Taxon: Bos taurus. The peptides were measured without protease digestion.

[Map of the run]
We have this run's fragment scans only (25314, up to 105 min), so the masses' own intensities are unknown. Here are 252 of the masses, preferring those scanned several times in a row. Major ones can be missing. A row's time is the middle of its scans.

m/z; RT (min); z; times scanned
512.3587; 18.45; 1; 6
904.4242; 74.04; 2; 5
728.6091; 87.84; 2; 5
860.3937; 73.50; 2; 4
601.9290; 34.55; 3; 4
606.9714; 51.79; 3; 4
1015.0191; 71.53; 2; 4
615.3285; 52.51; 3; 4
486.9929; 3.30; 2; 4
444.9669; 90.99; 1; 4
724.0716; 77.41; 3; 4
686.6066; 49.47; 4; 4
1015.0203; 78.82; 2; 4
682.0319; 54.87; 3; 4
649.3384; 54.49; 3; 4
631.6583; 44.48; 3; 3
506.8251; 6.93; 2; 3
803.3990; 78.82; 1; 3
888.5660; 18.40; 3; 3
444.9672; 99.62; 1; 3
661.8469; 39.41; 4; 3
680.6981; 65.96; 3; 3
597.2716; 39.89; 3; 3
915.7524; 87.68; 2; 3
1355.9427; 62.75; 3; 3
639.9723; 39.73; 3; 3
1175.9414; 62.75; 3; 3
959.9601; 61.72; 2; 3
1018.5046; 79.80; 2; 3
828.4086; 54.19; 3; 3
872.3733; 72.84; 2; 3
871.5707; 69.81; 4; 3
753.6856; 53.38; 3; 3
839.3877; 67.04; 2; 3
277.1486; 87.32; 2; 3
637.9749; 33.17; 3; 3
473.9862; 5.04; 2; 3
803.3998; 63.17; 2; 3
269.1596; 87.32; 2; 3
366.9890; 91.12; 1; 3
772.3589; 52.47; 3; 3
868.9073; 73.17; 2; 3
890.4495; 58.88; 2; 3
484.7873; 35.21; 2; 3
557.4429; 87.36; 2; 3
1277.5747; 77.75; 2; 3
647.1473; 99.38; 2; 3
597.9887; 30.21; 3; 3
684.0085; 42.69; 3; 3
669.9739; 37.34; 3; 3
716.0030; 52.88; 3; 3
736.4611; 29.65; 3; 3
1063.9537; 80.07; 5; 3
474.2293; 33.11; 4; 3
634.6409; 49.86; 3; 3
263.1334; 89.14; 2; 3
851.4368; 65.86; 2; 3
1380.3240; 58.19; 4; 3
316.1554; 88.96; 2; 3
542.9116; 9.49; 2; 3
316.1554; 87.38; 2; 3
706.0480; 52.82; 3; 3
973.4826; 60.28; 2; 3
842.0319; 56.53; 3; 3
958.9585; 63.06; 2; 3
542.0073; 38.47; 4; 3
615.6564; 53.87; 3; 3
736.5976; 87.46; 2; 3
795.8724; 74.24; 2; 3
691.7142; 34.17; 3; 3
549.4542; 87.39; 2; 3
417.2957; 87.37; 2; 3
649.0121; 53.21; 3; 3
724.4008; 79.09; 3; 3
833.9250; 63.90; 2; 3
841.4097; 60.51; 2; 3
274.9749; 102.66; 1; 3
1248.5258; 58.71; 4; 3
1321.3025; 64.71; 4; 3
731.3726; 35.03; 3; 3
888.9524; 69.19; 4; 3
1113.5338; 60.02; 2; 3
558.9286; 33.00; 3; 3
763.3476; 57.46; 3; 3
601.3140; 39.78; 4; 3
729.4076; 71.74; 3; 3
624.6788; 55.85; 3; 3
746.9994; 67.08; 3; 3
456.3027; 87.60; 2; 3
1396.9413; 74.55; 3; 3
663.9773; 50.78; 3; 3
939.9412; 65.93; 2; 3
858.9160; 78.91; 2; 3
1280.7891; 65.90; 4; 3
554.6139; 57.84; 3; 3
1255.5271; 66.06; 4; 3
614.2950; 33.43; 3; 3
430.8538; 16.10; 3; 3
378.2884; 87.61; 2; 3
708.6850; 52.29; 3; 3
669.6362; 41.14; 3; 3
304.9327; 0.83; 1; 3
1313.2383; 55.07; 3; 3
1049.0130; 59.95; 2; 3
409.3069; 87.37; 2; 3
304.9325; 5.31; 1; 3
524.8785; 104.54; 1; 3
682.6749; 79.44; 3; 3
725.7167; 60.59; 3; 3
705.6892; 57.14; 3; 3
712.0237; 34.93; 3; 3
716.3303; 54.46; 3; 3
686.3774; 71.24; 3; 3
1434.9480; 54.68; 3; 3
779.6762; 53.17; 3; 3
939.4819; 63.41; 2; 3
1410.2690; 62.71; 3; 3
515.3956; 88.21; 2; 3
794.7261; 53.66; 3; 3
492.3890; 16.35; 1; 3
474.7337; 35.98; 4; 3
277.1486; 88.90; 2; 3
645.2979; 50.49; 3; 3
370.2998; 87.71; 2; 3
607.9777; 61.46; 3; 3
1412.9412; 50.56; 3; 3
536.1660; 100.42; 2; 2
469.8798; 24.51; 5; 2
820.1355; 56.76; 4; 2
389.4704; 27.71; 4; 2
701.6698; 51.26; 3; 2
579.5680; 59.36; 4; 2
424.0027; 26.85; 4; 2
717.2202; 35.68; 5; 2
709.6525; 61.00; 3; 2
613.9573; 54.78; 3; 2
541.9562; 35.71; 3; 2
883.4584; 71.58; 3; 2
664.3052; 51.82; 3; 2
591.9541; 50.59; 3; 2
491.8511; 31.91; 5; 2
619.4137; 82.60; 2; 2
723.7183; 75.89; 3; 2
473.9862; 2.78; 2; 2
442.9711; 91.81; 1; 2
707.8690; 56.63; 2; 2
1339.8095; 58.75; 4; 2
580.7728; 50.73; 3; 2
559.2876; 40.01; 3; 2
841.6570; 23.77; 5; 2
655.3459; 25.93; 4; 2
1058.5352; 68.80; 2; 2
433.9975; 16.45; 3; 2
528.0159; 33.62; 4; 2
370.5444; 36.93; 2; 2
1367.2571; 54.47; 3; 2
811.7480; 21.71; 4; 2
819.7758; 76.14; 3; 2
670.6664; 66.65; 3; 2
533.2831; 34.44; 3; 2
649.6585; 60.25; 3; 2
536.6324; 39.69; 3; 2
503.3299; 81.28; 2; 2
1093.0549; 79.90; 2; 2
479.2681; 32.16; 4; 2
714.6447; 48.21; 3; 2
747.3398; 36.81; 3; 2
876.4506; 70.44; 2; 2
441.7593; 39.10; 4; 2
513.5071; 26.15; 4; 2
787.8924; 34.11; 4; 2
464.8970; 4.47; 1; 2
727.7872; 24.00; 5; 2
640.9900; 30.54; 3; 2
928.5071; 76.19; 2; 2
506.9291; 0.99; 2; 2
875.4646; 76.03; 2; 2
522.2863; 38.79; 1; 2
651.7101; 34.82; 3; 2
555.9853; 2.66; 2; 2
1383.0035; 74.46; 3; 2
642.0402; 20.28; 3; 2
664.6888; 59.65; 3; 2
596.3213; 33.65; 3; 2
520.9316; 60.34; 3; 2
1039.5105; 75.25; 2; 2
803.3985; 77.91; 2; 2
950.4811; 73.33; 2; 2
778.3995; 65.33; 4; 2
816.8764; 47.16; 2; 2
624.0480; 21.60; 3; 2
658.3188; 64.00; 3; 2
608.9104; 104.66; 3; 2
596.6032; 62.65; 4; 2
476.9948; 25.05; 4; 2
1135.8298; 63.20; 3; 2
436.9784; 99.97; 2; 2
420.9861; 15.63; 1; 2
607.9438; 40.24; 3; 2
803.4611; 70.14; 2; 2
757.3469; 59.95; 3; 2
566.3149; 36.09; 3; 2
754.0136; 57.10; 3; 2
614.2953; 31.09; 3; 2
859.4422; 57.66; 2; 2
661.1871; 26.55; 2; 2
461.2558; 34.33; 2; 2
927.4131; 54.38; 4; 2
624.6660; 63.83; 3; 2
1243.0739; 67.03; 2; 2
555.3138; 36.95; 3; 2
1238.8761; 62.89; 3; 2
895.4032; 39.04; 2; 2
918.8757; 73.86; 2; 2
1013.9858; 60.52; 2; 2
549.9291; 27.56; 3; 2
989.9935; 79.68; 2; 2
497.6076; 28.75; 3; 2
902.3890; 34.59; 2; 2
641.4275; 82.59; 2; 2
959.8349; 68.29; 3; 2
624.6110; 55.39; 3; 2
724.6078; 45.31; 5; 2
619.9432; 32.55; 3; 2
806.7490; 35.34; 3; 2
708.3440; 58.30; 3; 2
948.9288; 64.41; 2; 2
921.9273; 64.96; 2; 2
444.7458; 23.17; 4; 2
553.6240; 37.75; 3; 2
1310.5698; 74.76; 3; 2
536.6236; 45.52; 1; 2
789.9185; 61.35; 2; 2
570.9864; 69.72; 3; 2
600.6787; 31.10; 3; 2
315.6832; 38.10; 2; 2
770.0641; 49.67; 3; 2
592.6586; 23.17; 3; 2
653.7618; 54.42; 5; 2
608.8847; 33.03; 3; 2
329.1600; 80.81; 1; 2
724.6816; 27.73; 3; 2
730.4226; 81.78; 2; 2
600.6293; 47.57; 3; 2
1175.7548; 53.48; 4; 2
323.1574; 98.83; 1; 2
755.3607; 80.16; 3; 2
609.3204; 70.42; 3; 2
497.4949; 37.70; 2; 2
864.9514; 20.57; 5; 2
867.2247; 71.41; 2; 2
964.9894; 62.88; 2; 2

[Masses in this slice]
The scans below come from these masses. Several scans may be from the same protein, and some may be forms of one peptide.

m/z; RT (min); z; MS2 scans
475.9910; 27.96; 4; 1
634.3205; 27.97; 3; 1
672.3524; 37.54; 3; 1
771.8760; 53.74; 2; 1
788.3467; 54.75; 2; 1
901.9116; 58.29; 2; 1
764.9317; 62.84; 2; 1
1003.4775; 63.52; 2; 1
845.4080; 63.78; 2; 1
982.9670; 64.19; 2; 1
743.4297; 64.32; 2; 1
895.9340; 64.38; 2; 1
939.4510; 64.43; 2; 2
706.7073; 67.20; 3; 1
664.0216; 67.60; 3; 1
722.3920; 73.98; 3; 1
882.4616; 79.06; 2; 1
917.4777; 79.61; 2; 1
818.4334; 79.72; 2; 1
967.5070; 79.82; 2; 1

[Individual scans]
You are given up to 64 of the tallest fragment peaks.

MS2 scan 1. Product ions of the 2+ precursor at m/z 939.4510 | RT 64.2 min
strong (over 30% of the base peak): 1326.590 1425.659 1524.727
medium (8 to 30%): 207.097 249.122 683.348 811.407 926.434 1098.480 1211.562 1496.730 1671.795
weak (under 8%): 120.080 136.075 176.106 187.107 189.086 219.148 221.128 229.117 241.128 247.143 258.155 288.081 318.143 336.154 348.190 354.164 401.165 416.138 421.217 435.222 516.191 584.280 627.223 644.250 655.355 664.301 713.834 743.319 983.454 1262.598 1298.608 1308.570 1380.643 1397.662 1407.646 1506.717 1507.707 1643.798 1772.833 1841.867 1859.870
Best match: TRYYVQDGDLDVVFTS
Certainty: confident
Not ruled out: none in contention
From: Cation-independent mannose-6-phosphate receptor (IGF2R, P08169)
Marked peaks:
120.080  F immonium
136.075  Y immonium
189.086  y2-H2O
207.097  y2
219.148  int VF-CO
221.128  int FT-CO
229.117  int DL
241.128  b2-NH3
247.143  int VF
249.122  int FT
258.155  b2
288.081  int DGD
336.154  y3-H2O
348.190  int VFT
354.164  y3
401.165  int DGDL
416.138  int QDGD
421.217  b3
435.222  y4-H2O
584.280  b4
655.355  a5
683.348  b5
811.407  b6
926.434  b7
983.454  b8
1098.480  b9
1211.562  b10
1308.570  b11-H2O
1326.590  b11
1397.662  a12
1407.646  b12-H2O
1425.659  b12
1496.730  a13
1506.717  b13-H2O
1507.707  b13-NH3
1524.727  b13
1643.798  a14
1671.795  b14
1772.833  b15

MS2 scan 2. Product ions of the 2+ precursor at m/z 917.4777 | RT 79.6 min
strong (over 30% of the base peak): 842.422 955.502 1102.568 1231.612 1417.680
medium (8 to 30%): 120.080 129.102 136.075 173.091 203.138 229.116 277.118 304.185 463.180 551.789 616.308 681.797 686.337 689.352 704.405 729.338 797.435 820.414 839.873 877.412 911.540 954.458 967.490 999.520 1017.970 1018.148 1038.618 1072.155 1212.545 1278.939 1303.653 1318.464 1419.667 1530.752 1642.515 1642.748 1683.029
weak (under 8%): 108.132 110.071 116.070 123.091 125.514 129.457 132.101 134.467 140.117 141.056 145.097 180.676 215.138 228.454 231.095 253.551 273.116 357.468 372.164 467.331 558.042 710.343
Best match: KPEDSTALLFEADITAL
Certainty: confident
Not ruled out: none in contention
From: Nuclear receptor coactivator 4 (NCOA4, A0A3Q1M777)
Marked peaks:
120.080  F immonium
132.101  y1
145.097  int TA-CO
173.091  int TA
203.138  y2
215.138  int IT
229.116  int DI
277.118  int FE
304.185  y3
463.180  int FEAD
551.789  b10 2+
616.308  b11 2+
729.338  b7
842.422  b8
955.502  b9
1102.568  b10
1231.612  b11
1417.680  b13
1530.752  b14

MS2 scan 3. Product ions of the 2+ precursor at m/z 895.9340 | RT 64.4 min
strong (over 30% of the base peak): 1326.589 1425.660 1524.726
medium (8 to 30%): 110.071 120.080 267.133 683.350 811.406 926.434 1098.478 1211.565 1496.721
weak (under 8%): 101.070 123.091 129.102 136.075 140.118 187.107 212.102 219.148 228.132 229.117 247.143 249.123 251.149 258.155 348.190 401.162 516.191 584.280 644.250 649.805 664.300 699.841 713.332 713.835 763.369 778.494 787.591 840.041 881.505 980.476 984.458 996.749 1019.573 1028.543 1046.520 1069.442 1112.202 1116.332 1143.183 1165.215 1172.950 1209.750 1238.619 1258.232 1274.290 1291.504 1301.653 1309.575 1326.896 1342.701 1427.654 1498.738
Compared with scan 1, this peptide measures about 87.03 Da lighter. Recurring here: scan 1's b5, b6, b7, b9, b10, b11, b12 and b13. Shifted by that mass: scan 1's y3 to 267.133 (y2 here).
Best match: TRYYVQDGDLDVVFT
Certainty: confident
Not ruled out: none in contention
From: Cation-independent mannose-6-phosphate receptor (IGF2R, P08169)
Marked peaks:
101.070  Q immonium
120.080  F immonium
136.075  Y immonium
219.148  int VF-CO
228.132  int VQ
229.117  int DL
247.143  int VF
249.123  y2-H2O
258.155  b2
267.133  y2
348.190  y3-H2O
401.162  int DGDL
584.280  b4
683.350  b5
713.332  b12 2+
811.406  b6
926.434  b7
1098.478  b9
1211.565  b10
1309.575  b11-NH3
1326.589  b11
1425.660  b12
1524.726  b13

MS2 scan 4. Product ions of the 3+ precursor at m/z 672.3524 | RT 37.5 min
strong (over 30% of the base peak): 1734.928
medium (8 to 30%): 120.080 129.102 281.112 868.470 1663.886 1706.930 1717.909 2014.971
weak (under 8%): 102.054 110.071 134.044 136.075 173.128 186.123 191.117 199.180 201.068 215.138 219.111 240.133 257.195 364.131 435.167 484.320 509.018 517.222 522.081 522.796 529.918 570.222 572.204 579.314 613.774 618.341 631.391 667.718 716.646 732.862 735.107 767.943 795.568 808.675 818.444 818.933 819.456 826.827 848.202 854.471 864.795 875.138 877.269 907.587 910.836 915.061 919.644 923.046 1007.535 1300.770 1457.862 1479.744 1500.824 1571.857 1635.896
Best match: KKNIFKANKEVPCYAFD
Certainty: confident
Not ruled out: none in contention
From: Cation-independent mannose-6-phosphate receptor (IGF2R, P08169)
Marked peaks:
102.054  E immonium
120.080  F immonium
129.102  b2 2+
134.044  y1
136.075  Y immonium
186.123  b3 2+
191.117  int AF-CO
201.068  int PC
219.111  int AF
257.195  b2
281.112  y2
364.131  int PCY
435.167  int PCYA
484.320  b4
631.391  b5
1300.770  b11
1500.824  b13
1635.896  a14
1663.886  b14
1706.930  a15
1717.909  b15-NH3
1734.928  b15

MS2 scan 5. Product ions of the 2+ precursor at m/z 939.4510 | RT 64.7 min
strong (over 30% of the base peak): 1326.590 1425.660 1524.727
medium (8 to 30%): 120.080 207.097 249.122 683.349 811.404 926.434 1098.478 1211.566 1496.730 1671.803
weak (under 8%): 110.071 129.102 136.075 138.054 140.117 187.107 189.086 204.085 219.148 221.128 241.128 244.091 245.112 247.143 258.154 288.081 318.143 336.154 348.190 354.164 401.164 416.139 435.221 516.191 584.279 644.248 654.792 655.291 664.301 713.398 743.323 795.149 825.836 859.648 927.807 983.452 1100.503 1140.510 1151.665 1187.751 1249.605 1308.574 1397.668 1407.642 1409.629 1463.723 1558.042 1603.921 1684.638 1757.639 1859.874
The same precursor as scan 1. The peaks in common include scan 1's b9, b10, b11, b12, b13, b14, y2 and y3.
Best match: TRYYVQDGDLDVVFTS
Certainty: confident
Not ruled out: none in contention
From: Cation-independent mannose-6-phosphate receptor (IGF2R, P08169)
Marked peaks:
120.080  F immonium
136.075  Y immonium
189.086  y2-H2O
207.097  y2
219.148  int VF-CO
221.128  int FT-CO
241.128  b2-NH3
244.091  int QD
247.143  int VF
249.122  int FT
258.154  b2
288.081  int DGD
336.154  y3-H2O
348.190  int VFT
354.164  y3
401.164  int DGDL
416.139  int QDGD
435.221  y4-H2O
584.279  b4
654.792  b11-H2O 2+
655.291  b11-NH3 2+
683.349  b5
811.404  b6
926.434  b7
983.452  b8
1098.478  b9
1211.566  b10
1308.574  b11-H2O
1326.590  b11
1397.668  a12
1407.642  b12-H2O
1425.660  b12
1496.730  a13
1524.727  b13
1671.803  b14

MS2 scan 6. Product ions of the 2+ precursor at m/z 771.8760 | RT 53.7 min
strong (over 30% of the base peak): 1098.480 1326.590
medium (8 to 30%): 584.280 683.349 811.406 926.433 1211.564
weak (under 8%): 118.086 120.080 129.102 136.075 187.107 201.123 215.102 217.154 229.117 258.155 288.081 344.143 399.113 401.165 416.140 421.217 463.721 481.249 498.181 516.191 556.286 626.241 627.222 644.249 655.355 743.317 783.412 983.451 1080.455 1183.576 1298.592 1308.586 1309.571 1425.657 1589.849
Relative to scan 3, the neutral mass is about 248.12 Da lighter. Shared peaks include that scan's b4, b5, b6, b7, b9, b10, b11 and b12.
Best match: TRYYVQDGDLDVV
Certainty: confident
Not ruled out: none in contention
From: Cation-independent mannose-6-phosphate receptor (IGF2R, P08169)
Marked peaks:
118.086  y1
136.075  Y immonium
187.107  int DV-CO
201.123  int DL-CO
215.102  int DV
217.154  y2
229.117  int DL
258.155  b2
288.081  int DGD
344.143  int DLD
401.165  int DGDL
416.140  int QDGD
421.217  b3
463.721  b7 2+
556.286  a4
584.280  b4
655.355  a5
683.349  b5
783.412  a6
811.406  b6
926.433  b7
983.451  b8
1098.480  b9
1183.576  a10
1211.564  b10
1298.592  a11
1308.586  b11-H2O
1309.571  b11-NH3
1326.590  b11
1425.657  b12

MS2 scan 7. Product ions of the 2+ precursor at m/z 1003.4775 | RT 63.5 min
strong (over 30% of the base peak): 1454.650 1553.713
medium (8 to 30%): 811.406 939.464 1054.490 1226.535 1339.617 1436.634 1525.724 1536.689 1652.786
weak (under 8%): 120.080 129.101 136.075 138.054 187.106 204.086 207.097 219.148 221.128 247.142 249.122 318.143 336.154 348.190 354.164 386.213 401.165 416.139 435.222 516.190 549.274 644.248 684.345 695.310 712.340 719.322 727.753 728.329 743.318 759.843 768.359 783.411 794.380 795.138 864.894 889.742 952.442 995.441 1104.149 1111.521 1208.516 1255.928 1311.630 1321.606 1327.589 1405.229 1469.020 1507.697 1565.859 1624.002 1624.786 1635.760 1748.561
Compared with scan 1, this peptide measures about 128.05 Da heavier. Recurring here: that scan's y2 and y3. Moved by the same mass: that scan's b2 to 386.213 (b3 here), b3 to 549.274 (b4 here), b4 to 712.340 (b5 here), b5 to 811.406 (b6 here), b6 to 939.464 (b7 here).
Best match: QTRYYVQDGDLDVVFTS
Certainty: confident
Not ruled out: none in contention
From: Cation-independent mannose-6-phosphate receptor (IGF2R, P08169)
Marked peaks:
120.080  F immonium
136.075  Y immonium
207.097  y2
219.148  int VF-CO
221.128  int FT-CO
247.142  int VF
249.122  int FT
336.154  y3-H2O
348.190  int VFT
354.164  y3
386.213  b3
401.165  int DGDL
416.139  int QDGD
435.222  y4-H2O
549.274  b4
684.345  a5
695.310  b5-NH3
712.340  b5
768.359  b13-H2O 2+
783.411  a6
794.380  b6-NH3
811.406  b6
939.464  b7
1054.490  b8
1111.521  b9
1208.516  b10-H2O
1226.535  b10
1311.630  a11
1321.606  b11-H2O
1339.617  b11
1436.634  b12-H2O
1454.650  b12
1525.724  a13
1536.689  b13-NH3
1553.713  b13
1624.786  a14
1635.760  b14-NH3
1652.786  b14

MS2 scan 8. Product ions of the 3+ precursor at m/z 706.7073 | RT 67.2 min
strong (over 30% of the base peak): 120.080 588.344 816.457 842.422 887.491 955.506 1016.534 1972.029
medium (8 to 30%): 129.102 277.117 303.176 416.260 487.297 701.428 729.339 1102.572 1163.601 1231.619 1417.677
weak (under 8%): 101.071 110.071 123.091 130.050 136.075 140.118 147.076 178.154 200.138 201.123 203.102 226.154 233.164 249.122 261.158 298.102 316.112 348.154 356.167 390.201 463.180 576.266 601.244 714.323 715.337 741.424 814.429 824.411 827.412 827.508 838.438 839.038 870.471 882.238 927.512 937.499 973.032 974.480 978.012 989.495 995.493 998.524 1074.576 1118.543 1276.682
Relative to scan 2, this peptide measures about 284.16 Da heavier. Recurring here: scan 2's b7, b8, b9, b10, b11 and b13. Shifted by that mass: scan 2's y1 to 416.260 (y3 here), y2 to 487.297 (y4 here), y3 to 588.344 (y5 here).
Best match: KPEDSTALLFEADITALRQ
Certainty: confident
Not ruled out: none in contention
From: Nuclear receptor coactivator 4 (NCOA4, A0A3Q1M777)
Marked peaks:
101.071  Q immonium
120.080  F immonium
130.050  y1-NH3
147.076  y1
226.154  b2
233.164  int LF-CO
249.122  int FE-CO
261.158  int LF
277.117  int FE
298.102  int EAD-H2O
303.176  y2
316.112  int EAD
348.154  int FEA
356.167  b7-H2O 2+
390.201  int LFE
416.260  y3
463.180  int FEAD
487.297  y4
588.344  y5
601.244  int PEDSTA
701.428  y6
729.339  b7
814.429  a8
816.457  y7
824.411  b8-H2O
842.422  b8
870.471  y8-NH3
887.491  y8
927.512  a9
937.499  b9-H2O
955.506  b9
978.012  b18-NH3 2+
998.524  y9-H2O
1016.534  y9
1074.576  a10
1102.572  b10
1163.601  y10
1231.619  b11
1276.682  y11
1417.677  b13
1972.029  b18

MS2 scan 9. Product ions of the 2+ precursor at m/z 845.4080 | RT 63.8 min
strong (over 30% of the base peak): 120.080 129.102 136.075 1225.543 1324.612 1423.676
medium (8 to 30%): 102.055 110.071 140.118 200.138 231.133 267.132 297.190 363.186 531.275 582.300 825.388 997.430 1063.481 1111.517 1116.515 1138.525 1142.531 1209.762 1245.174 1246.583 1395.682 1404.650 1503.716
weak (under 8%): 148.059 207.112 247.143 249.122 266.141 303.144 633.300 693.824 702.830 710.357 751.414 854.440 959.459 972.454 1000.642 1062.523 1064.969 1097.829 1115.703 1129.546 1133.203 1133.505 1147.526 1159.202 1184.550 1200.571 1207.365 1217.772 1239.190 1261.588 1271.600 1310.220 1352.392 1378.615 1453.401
Relative to scan 3, this peptide measures about 101.05 Da lighter. Recurring here: that scan's y2. Shifted by that mass: that scan's b5 to 582.300 (b4 here), b6 to 710.357 (b5 here), b7 to 825.388 (b6 here), b9 to 997.430 (b8 here), b11 to 1225.543 (b10 here).
Best match: RYYVQDGDLDVVFT
Certainty: confident
Not ruled out: none in contention
From: Cation-independent mannose-6-phosphate receptor (IGF2R, P08169)
Marked peaks:
102.055  y1-H2O
120.080  F immonium
136.075  Y immonium
247.143  int VF
249.122  y2-H2O
267.132  y2
303.144  b2-NH3
582.300  b4
710.357  b5
825.388  b6
997.430  b8
1225.543  b10
1324.612  b11
1395.682  a12
1423.676  b12

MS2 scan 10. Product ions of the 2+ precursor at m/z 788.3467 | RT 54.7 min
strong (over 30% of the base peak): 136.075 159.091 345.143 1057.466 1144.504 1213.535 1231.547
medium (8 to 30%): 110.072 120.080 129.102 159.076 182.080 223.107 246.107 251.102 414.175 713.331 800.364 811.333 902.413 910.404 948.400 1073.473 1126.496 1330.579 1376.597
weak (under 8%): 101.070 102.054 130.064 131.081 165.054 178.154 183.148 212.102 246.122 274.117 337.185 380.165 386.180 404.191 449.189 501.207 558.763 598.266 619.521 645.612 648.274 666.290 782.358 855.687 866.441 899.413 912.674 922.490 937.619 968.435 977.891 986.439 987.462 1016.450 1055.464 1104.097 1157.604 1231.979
Best match: TGSWSFVHNGASYY
Certainty: confident
Not ruled out: none in contention
From: Cation-independent mannose-6-phosphate receptor (IGF2R, P08169)
Marked peaks:
110.072  H immonium
120.080  F immonium
131.081  a2
136.075  Y immonium
159.076  b2
159.091  W immonium
182.080  y1
223.107  int SY-CO
246.107  b3
246.122  int SW-CO
251.102  int SY
274.117  int SW
345.143  y2
380.165  int HNGA
414.175  b4-H2O
501.207  b5-H2O
648.274  b6-H2O
666.290  b6
811.333  y7
902.413  b8
910.404  y8
1016.450  b9
1055.464  b10-H2O
1057.466  y9
1073.473  b10
1126.496  b11-H2O
1144.504  b11
1213.535  b12-H2O
1231.547  b12
1330.579  y11
1376.597  b13-H2O

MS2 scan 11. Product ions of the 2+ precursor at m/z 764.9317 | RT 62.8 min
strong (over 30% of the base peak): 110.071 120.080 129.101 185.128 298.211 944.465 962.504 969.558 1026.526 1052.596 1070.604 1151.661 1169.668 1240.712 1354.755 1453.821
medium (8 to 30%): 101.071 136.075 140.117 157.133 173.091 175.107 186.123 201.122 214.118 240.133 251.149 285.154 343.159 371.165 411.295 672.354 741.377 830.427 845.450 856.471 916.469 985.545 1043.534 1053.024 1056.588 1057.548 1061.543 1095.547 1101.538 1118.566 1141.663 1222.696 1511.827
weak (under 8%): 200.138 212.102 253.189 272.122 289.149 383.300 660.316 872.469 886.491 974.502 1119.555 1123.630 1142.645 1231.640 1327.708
Best match: IALLSDKDLTVANVG
Certainty: confident
Not ruled out: none in contention
From: Protein phosphatase 1L (PPM1L, A5PJZ2)
Marked peaks:
157.133  a2
175.107  y2
185.128  b2
186.123  int NV-CO
201.122  int LS
214.118  int NV
272.122  y3-NH3
285.154  int VAN
289.149  y3
298.211  b3
343.159  y4-NH3
383.300  a4
411.295  b4
856.471  b8
969.558  b9
1052.596  b10-H2O
1070.604  b10
1101.538  y11-NH3
1118.566  y11
1151.661  b11-H2O
1169.668  b11
1222.696  b12-H2O
1231.640  y12
1240.712  b12
1327.708  y13-NH3
1354.755  b13
1453.821  b14

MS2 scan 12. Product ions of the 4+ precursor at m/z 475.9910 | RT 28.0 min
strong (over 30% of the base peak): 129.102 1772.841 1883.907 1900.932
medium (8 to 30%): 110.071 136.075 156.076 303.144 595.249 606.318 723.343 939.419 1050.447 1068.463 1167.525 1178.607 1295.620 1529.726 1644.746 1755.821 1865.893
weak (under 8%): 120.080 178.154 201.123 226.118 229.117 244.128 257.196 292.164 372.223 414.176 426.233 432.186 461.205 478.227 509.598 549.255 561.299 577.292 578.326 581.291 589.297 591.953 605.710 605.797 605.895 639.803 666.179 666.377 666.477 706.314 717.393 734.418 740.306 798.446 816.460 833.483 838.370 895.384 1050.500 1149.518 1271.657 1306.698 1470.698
Best match: KKDAYKVETDKYEFH
Certainty: confident
Not ruled out: none in contention
From: Cation-independent mannose-6-phosphate receptor (IGF2R, P08169)
Marked peaks:
110.071  H immonium
120.080  F immonium
129.102  b2 2+
136.075  Y immonium
156.076  y1
201.123  int VE-CO
229.117  int VE
244.128  int KD
257.196  b2
292.164  int YK
303.144  y2
372.223  b3
414.176  y3-H2O
426.233  b4-NH3
432.186  y3
461.205  y7-H2O 2+
478.227  int KDAY
578.326  a5
581.291  b10-NH3 2+
589.297  b5-NH3
595.249  y4
606.318  b5
639.803  y10-NH3 2+
706.314  y5-NH3
717.393  b6-NH3
723.343  y5
734.418  b6
816.460  b7-NH3
833.483  b7
838.370  y6
939.419  y7
1050.447  y8-H2O
1068.463  y8
1149.518  y9-H2O
1167.525  y9
1178.607  b10
1295.620  y10
1306.698  b11
1529.726  y12
1644.746  y13
1755.821  y14-NH3
1772.841  y14
1900.932  parent

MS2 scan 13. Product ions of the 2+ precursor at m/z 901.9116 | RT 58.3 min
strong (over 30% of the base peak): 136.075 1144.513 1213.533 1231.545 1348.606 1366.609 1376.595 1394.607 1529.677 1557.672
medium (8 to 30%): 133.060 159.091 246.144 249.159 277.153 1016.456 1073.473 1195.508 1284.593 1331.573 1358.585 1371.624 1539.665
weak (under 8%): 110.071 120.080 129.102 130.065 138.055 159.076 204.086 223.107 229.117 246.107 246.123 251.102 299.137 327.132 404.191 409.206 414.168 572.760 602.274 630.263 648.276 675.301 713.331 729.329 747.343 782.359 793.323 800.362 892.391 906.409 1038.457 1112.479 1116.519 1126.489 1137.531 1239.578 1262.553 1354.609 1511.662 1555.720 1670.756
Relative to scan 10, the neutral mass is about 227.13 Da heavier. Shared peaks include scan 10's b2, b3, b9, b10, b11 and b12. Shifted by that mass: that scan's y1 to 409.206 (y3 here), y7 to 1038.457 (y9 here), y8 to 1137.531 (y10 here), y9 to 1284.593 (y11 here).
Best match: TGSWSFVHNGASYYIN
Certainty: confident
Not ruled out: none in contention
From: Cation-independent mannose-6-phosphate receptor (IGF2R, P08169)
Marked peaks:
110.071  H immonium
120.080  F immonium
133.060  y1
136.075  Y immonium
159.076  b2
159.091  W immonium
223.107  int SY-CO
229.117  y2-NH3
246.107  b3
246.144  y2
249.159  int YI-CO
251.102  int SY
277.153  int YI
299.137  int YY-CO
327.132  int YY
409.206  y3
572.760  b11 2+
648.276  b6-H2O
747.343  b7-H2O
1016.456  b9
1038.457  y9
1073.473  b10
1116.519  a11
1137.531  y10
1144.513  b11
1213.533  b12-H2O
1231.545  b12
1284.593  y11
1354.609  y12-NH3
1366.609  a13
1371.624  y12
1376.595  b13-H2O
1394.607  b13
1529.677  a14
1539.665  b14-H2O
1557.672  b14
1670.756  b15

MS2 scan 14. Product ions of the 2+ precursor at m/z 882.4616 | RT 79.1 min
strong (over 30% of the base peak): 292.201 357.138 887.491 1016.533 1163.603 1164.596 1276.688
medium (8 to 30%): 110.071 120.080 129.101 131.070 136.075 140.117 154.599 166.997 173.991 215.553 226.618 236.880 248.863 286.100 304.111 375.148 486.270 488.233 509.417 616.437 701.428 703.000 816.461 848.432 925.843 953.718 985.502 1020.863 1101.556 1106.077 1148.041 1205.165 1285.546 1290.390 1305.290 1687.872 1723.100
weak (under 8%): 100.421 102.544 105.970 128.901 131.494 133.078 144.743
Compared with scan 8, this peptide measures about 354.19 Da lighter. The peaks in common include that scan's y6, y7, y8, y9, y10 and y11. Moved by the same mass: that scan's b7 to 375.148 (b4 here), b8 to 488.233 (b5 here).
Best match: DSTALLFEADITALRQ
Certainty: confident
Not ruled out: none in contention
From: Nuclear receptor coactivator 4 (NCOA4, A0A3Q1M777)
Marked peaks:
120.080  F immonium
286.100  b3-H2O
304.111  b3
357.138  b4-H2O
375.148  b4
488.233  b5
701.428  y6
816.461  y7
887.491  y8
1016.533  y9
1163.603  y10
1164.596  y10 13C
1276.688  y11

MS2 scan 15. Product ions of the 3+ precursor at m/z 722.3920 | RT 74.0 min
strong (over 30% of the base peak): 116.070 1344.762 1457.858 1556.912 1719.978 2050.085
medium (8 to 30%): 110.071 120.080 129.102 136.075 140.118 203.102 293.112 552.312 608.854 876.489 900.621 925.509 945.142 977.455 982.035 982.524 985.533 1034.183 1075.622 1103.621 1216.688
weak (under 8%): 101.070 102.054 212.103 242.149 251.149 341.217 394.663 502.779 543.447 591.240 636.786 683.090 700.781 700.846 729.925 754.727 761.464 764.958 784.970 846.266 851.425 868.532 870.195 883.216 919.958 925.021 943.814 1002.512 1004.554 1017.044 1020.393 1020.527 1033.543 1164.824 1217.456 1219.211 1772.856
Best match: KRLTYVDQVLQLVYEGGSP
Certainty: confident
Not ruled out: none in contention
From: Cation-independent mannose-6-phosphate receptor (IGF2R, P08169)
Marked peaks:
101.070  Q immonium
102.054  E immonium
116.070  y1
136.075  Y immonium
203.102  y2
242.149  int LQ
293.112  int YE
341.217  int QVL
502.779  b8 2+
552.312  b9 2+
591.240  y6-H2O
608.854  b10 2+
761.464  b6
876.489  b7
925.021  b15 2+
982.035  b17 2+
1004.554  b8
1017.044  b18-NH3 2+
1075.622  a9
1103.621  b9
1216.688  b10
1344.762  b11
1457.858  b12
1556.912  b13
1719.978  b14
2050.085  b18

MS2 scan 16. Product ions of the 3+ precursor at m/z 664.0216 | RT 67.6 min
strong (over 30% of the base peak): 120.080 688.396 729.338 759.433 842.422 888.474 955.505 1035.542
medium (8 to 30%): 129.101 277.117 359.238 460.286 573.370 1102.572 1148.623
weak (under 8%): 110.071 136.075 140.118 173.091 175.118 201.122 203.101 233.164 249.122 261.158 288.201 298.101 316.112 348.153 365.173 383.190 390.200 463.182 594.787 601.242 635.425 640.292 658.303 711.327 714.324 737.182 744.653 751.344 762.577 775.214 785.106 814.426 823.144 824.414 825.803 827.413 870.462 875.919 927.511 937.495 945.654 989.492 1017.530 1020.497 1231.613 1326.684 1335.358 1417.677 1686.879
Compared with scan 8, this peptide measures about 128.06 Da lighter. Shared peaks include scan 8's b7, b8, b9, b10, b11 and b13. Moved by the same mass: scan 8's y2 to 175.118 (y1 here), y3 to 288.201 (y2 here), y4 to 359.238 (y3 here), y5 to 460.286 (y4 here), y6 to 573.370 (y5 here).
Best match: KPEDSTALLFEADITALR
Certainty: confident
Not ruled out: none in contention
From: Nuclear receptor coactivator 4 (NCOA4, A0A3Q1M777)
Marked peaks:
120.080  F immonium
173.091  int TA
175.118  y1
233.164  int LF-CO
249.122  int FE-CO
261.158  int LF
277.117  int FE
288.201  y2
298.101  int EAD-H2O
316.112  int EAD
348.153  int FEA
359.238  y3
365.173  b7 2+
390.200  int LFE
460.286  y4
463.182  int FEAD
573.370  y5
601.242  int PEDSTA
640.292  b6-H2O
658.303  b6
688.396  y6
711.327  b7-H2O
729.338  b7
759.433  y7
814.426  a8
824.414  b8-H2O
842.422  b8
870.462  y8-H2O
888.474  y8
927.511  a9
937.495  b9-H2O
955.505  b9
1017.530  y9-H2O
1035.542  y9
1102.572  b10
1148.623  y10
1231.613  b11
1417.677  b13

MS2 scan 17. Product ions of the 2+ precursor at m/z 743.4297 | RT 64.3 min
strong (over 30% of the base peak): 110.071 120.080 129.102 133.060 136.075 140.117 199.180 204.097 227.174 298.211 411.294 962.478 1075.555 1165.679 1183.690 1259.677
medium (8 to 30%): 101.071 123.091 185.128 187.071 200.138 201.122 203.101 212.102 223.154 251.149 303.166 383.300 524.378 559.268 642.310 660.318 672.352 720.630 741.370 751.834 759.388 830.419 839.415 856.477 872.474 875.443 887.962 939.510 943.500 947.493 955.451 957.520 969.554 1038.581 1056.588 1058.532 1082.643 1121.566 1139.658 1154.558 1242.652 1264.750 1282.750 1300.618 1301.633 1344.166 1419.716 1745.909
Best match: LIALLSDKDLTVAN
Certainty: confident
Not ruled out: none in contention
From: Protein phosphatase 1L (PPM1L, A5PJZ2)
Marked peaks:
133.060  y1
185.128  int IA
187.071  y2-NH3
199.180  a2
201.122  int LS
204.097  y2
227.174  b2
298.211  b3
303.166  y3
383.300  a4
411.294  b4
524.378  b5
875.443  y8
962.478  y9
969.554  b9
1058.532  y10-NH3
1075.555  y10
1082.643  b10
1165.679  b11-H2O
1183.690  b11
1242.652  y12-NH3
1259.677  y12
1264.750  b12-H2O
1282.750  b12

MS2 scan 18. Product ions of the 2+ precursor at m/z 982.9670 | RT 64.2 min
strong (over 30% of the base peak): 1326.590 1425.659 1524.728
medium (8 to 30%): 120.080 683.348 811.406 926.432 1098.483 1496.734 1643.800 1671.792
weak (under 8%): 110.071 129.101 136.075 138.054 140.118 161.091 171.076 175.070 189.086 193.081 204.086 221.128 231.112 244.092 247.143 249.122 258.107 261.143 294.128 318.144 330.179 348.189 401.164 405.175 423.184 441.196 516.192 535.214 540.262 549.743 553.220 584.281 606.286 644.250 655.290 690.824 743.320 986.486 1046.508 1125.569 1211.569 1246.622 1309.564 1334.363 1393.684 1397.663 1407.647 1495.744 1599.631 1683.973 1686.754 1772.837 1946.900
Compared with scan 1, this peptide measures about 87.03 Da heavier. Shared peaks include that scan's b7, b9, b10, b11, b12, b13, b14 and b15. Shifted by that mass: scan 1's y2 to 294.128 (y3 here), y3 to 441.196 (y4 here).
Best match: TRYYVQDGDLDVVFTSS
Certainty: confident
Not ruled out: none in contention
From: Cation-independent mannose-6-phosphate receptor (IGF2R, P08169)
Marked peaks:
120.080  F immonium
136.075  Y immonium
161.091  int TS-CO
171.076  int TS-H2O
175.070  y2-H2O
189.086  int TS
193.081  y2
221.128  int FT-CO
231.112  int FT-H2O
244.092  int QD
247.143  int VF
249.122  int FT
294.128  y3
330.179  int VFT-H2O
348.189  int VFT
401.164  int DGDL
423.184  y4-H2O
441.196  y4
540.262  y5
549.743  b9 2+
584.281  b4
606.286  b10 2+
655.290  b11-NH3 2+
683.348  b5
811.406  b6
926.432  b7
1098.483  b9
1211.569  b10
1309.564  b11-NH3
1326.590  b11
1397.663  a12
1407.647  b12-H2O
1425.659  b12
1496.734  a13
1524.728  b13
1643.800  a14
1671.792  b14
1772.837  b15

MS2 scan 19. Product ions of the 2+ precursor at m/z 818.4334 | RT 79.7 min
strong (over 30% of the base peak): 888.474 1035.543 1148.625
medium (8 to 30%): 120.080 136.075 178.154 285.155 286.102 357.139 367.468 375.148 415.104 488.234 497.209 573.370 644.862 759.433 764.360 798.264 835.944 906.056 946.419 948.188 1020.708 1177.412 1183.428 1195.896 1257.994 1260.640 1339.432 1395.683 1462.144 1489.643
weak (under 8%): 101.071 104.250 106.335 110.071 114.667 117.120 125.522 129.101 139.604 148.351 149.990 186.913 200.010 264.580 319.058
Against scan 14, the neutral mass is about 128.06 Da lighter. The peaks in common include scan 14's b4 and b5. Moved by the same mass: scan 14's y6 to 573.370 (y5 here), y8 to 759.433 (y7 here), y9 to 888.474 (y8 here), y10 to 1035.543 (y9 here), y11 to 1148.625 (y10 here).
Best match: DSTALLFEADITALR
Certainty: fairly confident
Not ruled out: none in contention
From: Nuclear receptor coactivator 4 (NCOA4, A0A3Q1M777)
Marked peaks:
120.080  F immonium
286.102  b3-H2O
357.139  b4-H2O
375.148  b4
488.234  b5
573.370  y5
759.433  y7
888.474  y8
1035.543  y9
1148.625  y10

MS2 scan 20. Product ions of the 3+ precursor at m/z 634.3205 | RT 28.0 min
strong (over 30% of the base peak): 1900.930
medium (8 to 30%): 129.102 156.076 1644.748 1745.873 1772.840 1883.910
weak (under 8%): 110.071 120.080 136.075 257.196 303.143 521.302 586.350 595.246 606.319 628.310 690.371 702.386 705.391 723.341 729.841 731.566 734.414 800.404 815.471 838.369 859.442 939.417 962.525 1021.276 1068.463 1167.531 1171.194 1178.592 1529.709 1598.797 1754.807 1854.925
The same neutral mass as scan 12, in a different charge state and at about the same time. Recurring here: scan 12's y5, y6, y7, y8, y9, y12, y13 and y14.
Best match: KKDAYKVETDKYEFH
Certainty: confident
Not ruled out: none in contention
From: Cation-independent mannose-6-phosphate receptor (IGF2R, P08169)
Marked peaks:
110.071  H immonium
120.080  F immonium
129.102  b2 2+
136.075  Y immonium
156.076  y1
257.196  b2
303.143  y2
595.246  y4
606.319  b5
628.310  parent-H2O 3+
723.341  y5
729.841  y11 2+
734.414  b6
815.471  b7-H2O
838.369  y6
939.417  y7
962.525  b8
1068.463  y8
1167.531  y9
1178.592  b10
1529.709  y12
1598.797  b13
1644.748  y13
1745.873  b14
1754.807  y14-H2O
1772.840  y14
1900.930  parent

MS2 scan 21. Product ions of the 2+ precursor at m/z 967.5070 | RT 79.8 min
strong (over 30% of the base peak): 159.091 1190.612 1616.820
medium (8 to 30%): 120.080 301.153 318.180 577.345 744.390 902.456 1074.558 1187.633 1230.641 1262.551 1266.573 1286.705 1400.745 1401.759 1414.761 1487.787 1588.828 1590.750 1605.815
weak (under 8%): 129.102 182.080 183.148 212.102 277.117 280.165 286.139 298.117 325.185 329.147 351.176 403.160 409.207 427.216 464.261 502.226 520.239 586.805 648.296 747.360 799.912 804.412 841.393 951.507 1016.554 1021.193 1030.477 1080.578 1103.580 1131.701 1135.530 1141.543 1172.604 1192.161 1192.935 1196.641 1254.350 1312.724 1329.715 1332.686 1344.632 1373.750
Best match: VADSFQVIRSSPLSEWL
Certainty: confident
Not ruled out: none in contention
From: Nuclear receptor coactivator 4 (NCOA4, A0A3Q1M777)
Marked peaks:
120.080  F immonium
159.091  W immonium
286.139  b3
318.180  y2
403.160  int SEW
427.216  int PLSE
502.226  b5-H2O
520.239  b5
586.805  b11-H2O 2+
648.296  b6
744.390  y6
747.360  b7
799.912  b15-H2O 2+
1016.554  b9
1074.558  y9
1103.580  b10
1172.604  b11-H2O
1187.633  y10
1190.612  b11
1286.705  y11
1400.745  b13
1401.759  b13 13C
1414.761  y12
1487.787  b14
1588.828  a15
1616.820  b15
Another precursor seems to contribute: VHNIIPEINAEVFQFY, 2+, precursor 967.00. Ions: y1 182.080, y2 329.147, b3 351.176, b4 464.261, b5 577.345, b11 1230.641, b12 1329.715

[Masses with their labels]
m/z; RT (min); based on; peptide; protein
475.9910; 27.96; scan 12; KKDAYKVETDKYEFH; IGF2R
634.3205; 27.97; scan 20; KKDAYKVETDKYEFH; IGF2R
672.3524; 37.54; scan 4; KKNIFKANKEVPCYAFD; IGF2R
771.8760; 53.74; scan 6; TRYYVQDGDLDVV; IGF2R
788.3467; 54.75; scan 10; TGSWSFVHNGASYY; IGF2R
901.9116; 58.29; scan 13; TGSWSFVHNGASYYIN; IGF2R
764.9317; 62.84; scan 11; IALLSDKDLTVANVG; PPM1L
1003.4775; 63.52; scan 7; QTRYYVQDGDLDVVFTS; IGF2R
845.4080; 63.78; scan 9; RYYVQDGDLDVVFT; IGF2R
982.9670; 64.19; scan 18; TRYYVQDGDLDVVFTSS; IGF2R
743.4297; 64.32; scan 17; LIALLSDKDLTVAN; PPM1L
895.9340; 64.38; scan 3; TRYYVQDGDLDVVFT; IGF2R
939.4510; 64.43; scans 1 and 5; TRYYVQDGDLDVVFTS; IGF2R
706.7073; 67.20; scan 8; KPEDSTALLFEADITALRQ; NCOA4
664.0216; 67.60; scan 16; KPEDSTALLFEADITALR; NCOA4
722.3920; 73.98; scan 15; KRLTYVDQVLQLVYEGGSP; IGF2R
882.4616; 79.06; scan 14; DSTALLFEADITALRQ; NCOA4
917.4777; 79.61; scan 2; KPEDSTALLFEADITAL; NCOA4
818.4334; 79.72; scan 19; DSTALLFEADITALR; NCOA4
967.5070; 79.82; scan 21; VADSFQVIRSSPLSEWL; NCOA4

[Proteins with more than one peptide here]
- Scans 1, 3, 4, 5, 6, 7, 9, 10, 12, 13, 15, 18 and 20: 11 peptides of Cation-independent mannose-6-phosphate receptor (IGF2R, P08169). These scans cover residues 168-184, 654-668, 1588-1606, 2021-2036 and 2221-2238 of its 2499 residues.
- Scans 2, 8, 14, 16, 19 and 21: 6 peptides of Nuclear receptor coactivator 4 (NCOA4, A0A3Q1M777). These scans cover residues 131-149 and 494-510 of its 627 residues.
- Scans 11 and 17: 2 peptides of Protein phosphatase 1L (PPM1L, A5PJZ2). These scans cover residues 196-211 of its 360 residues.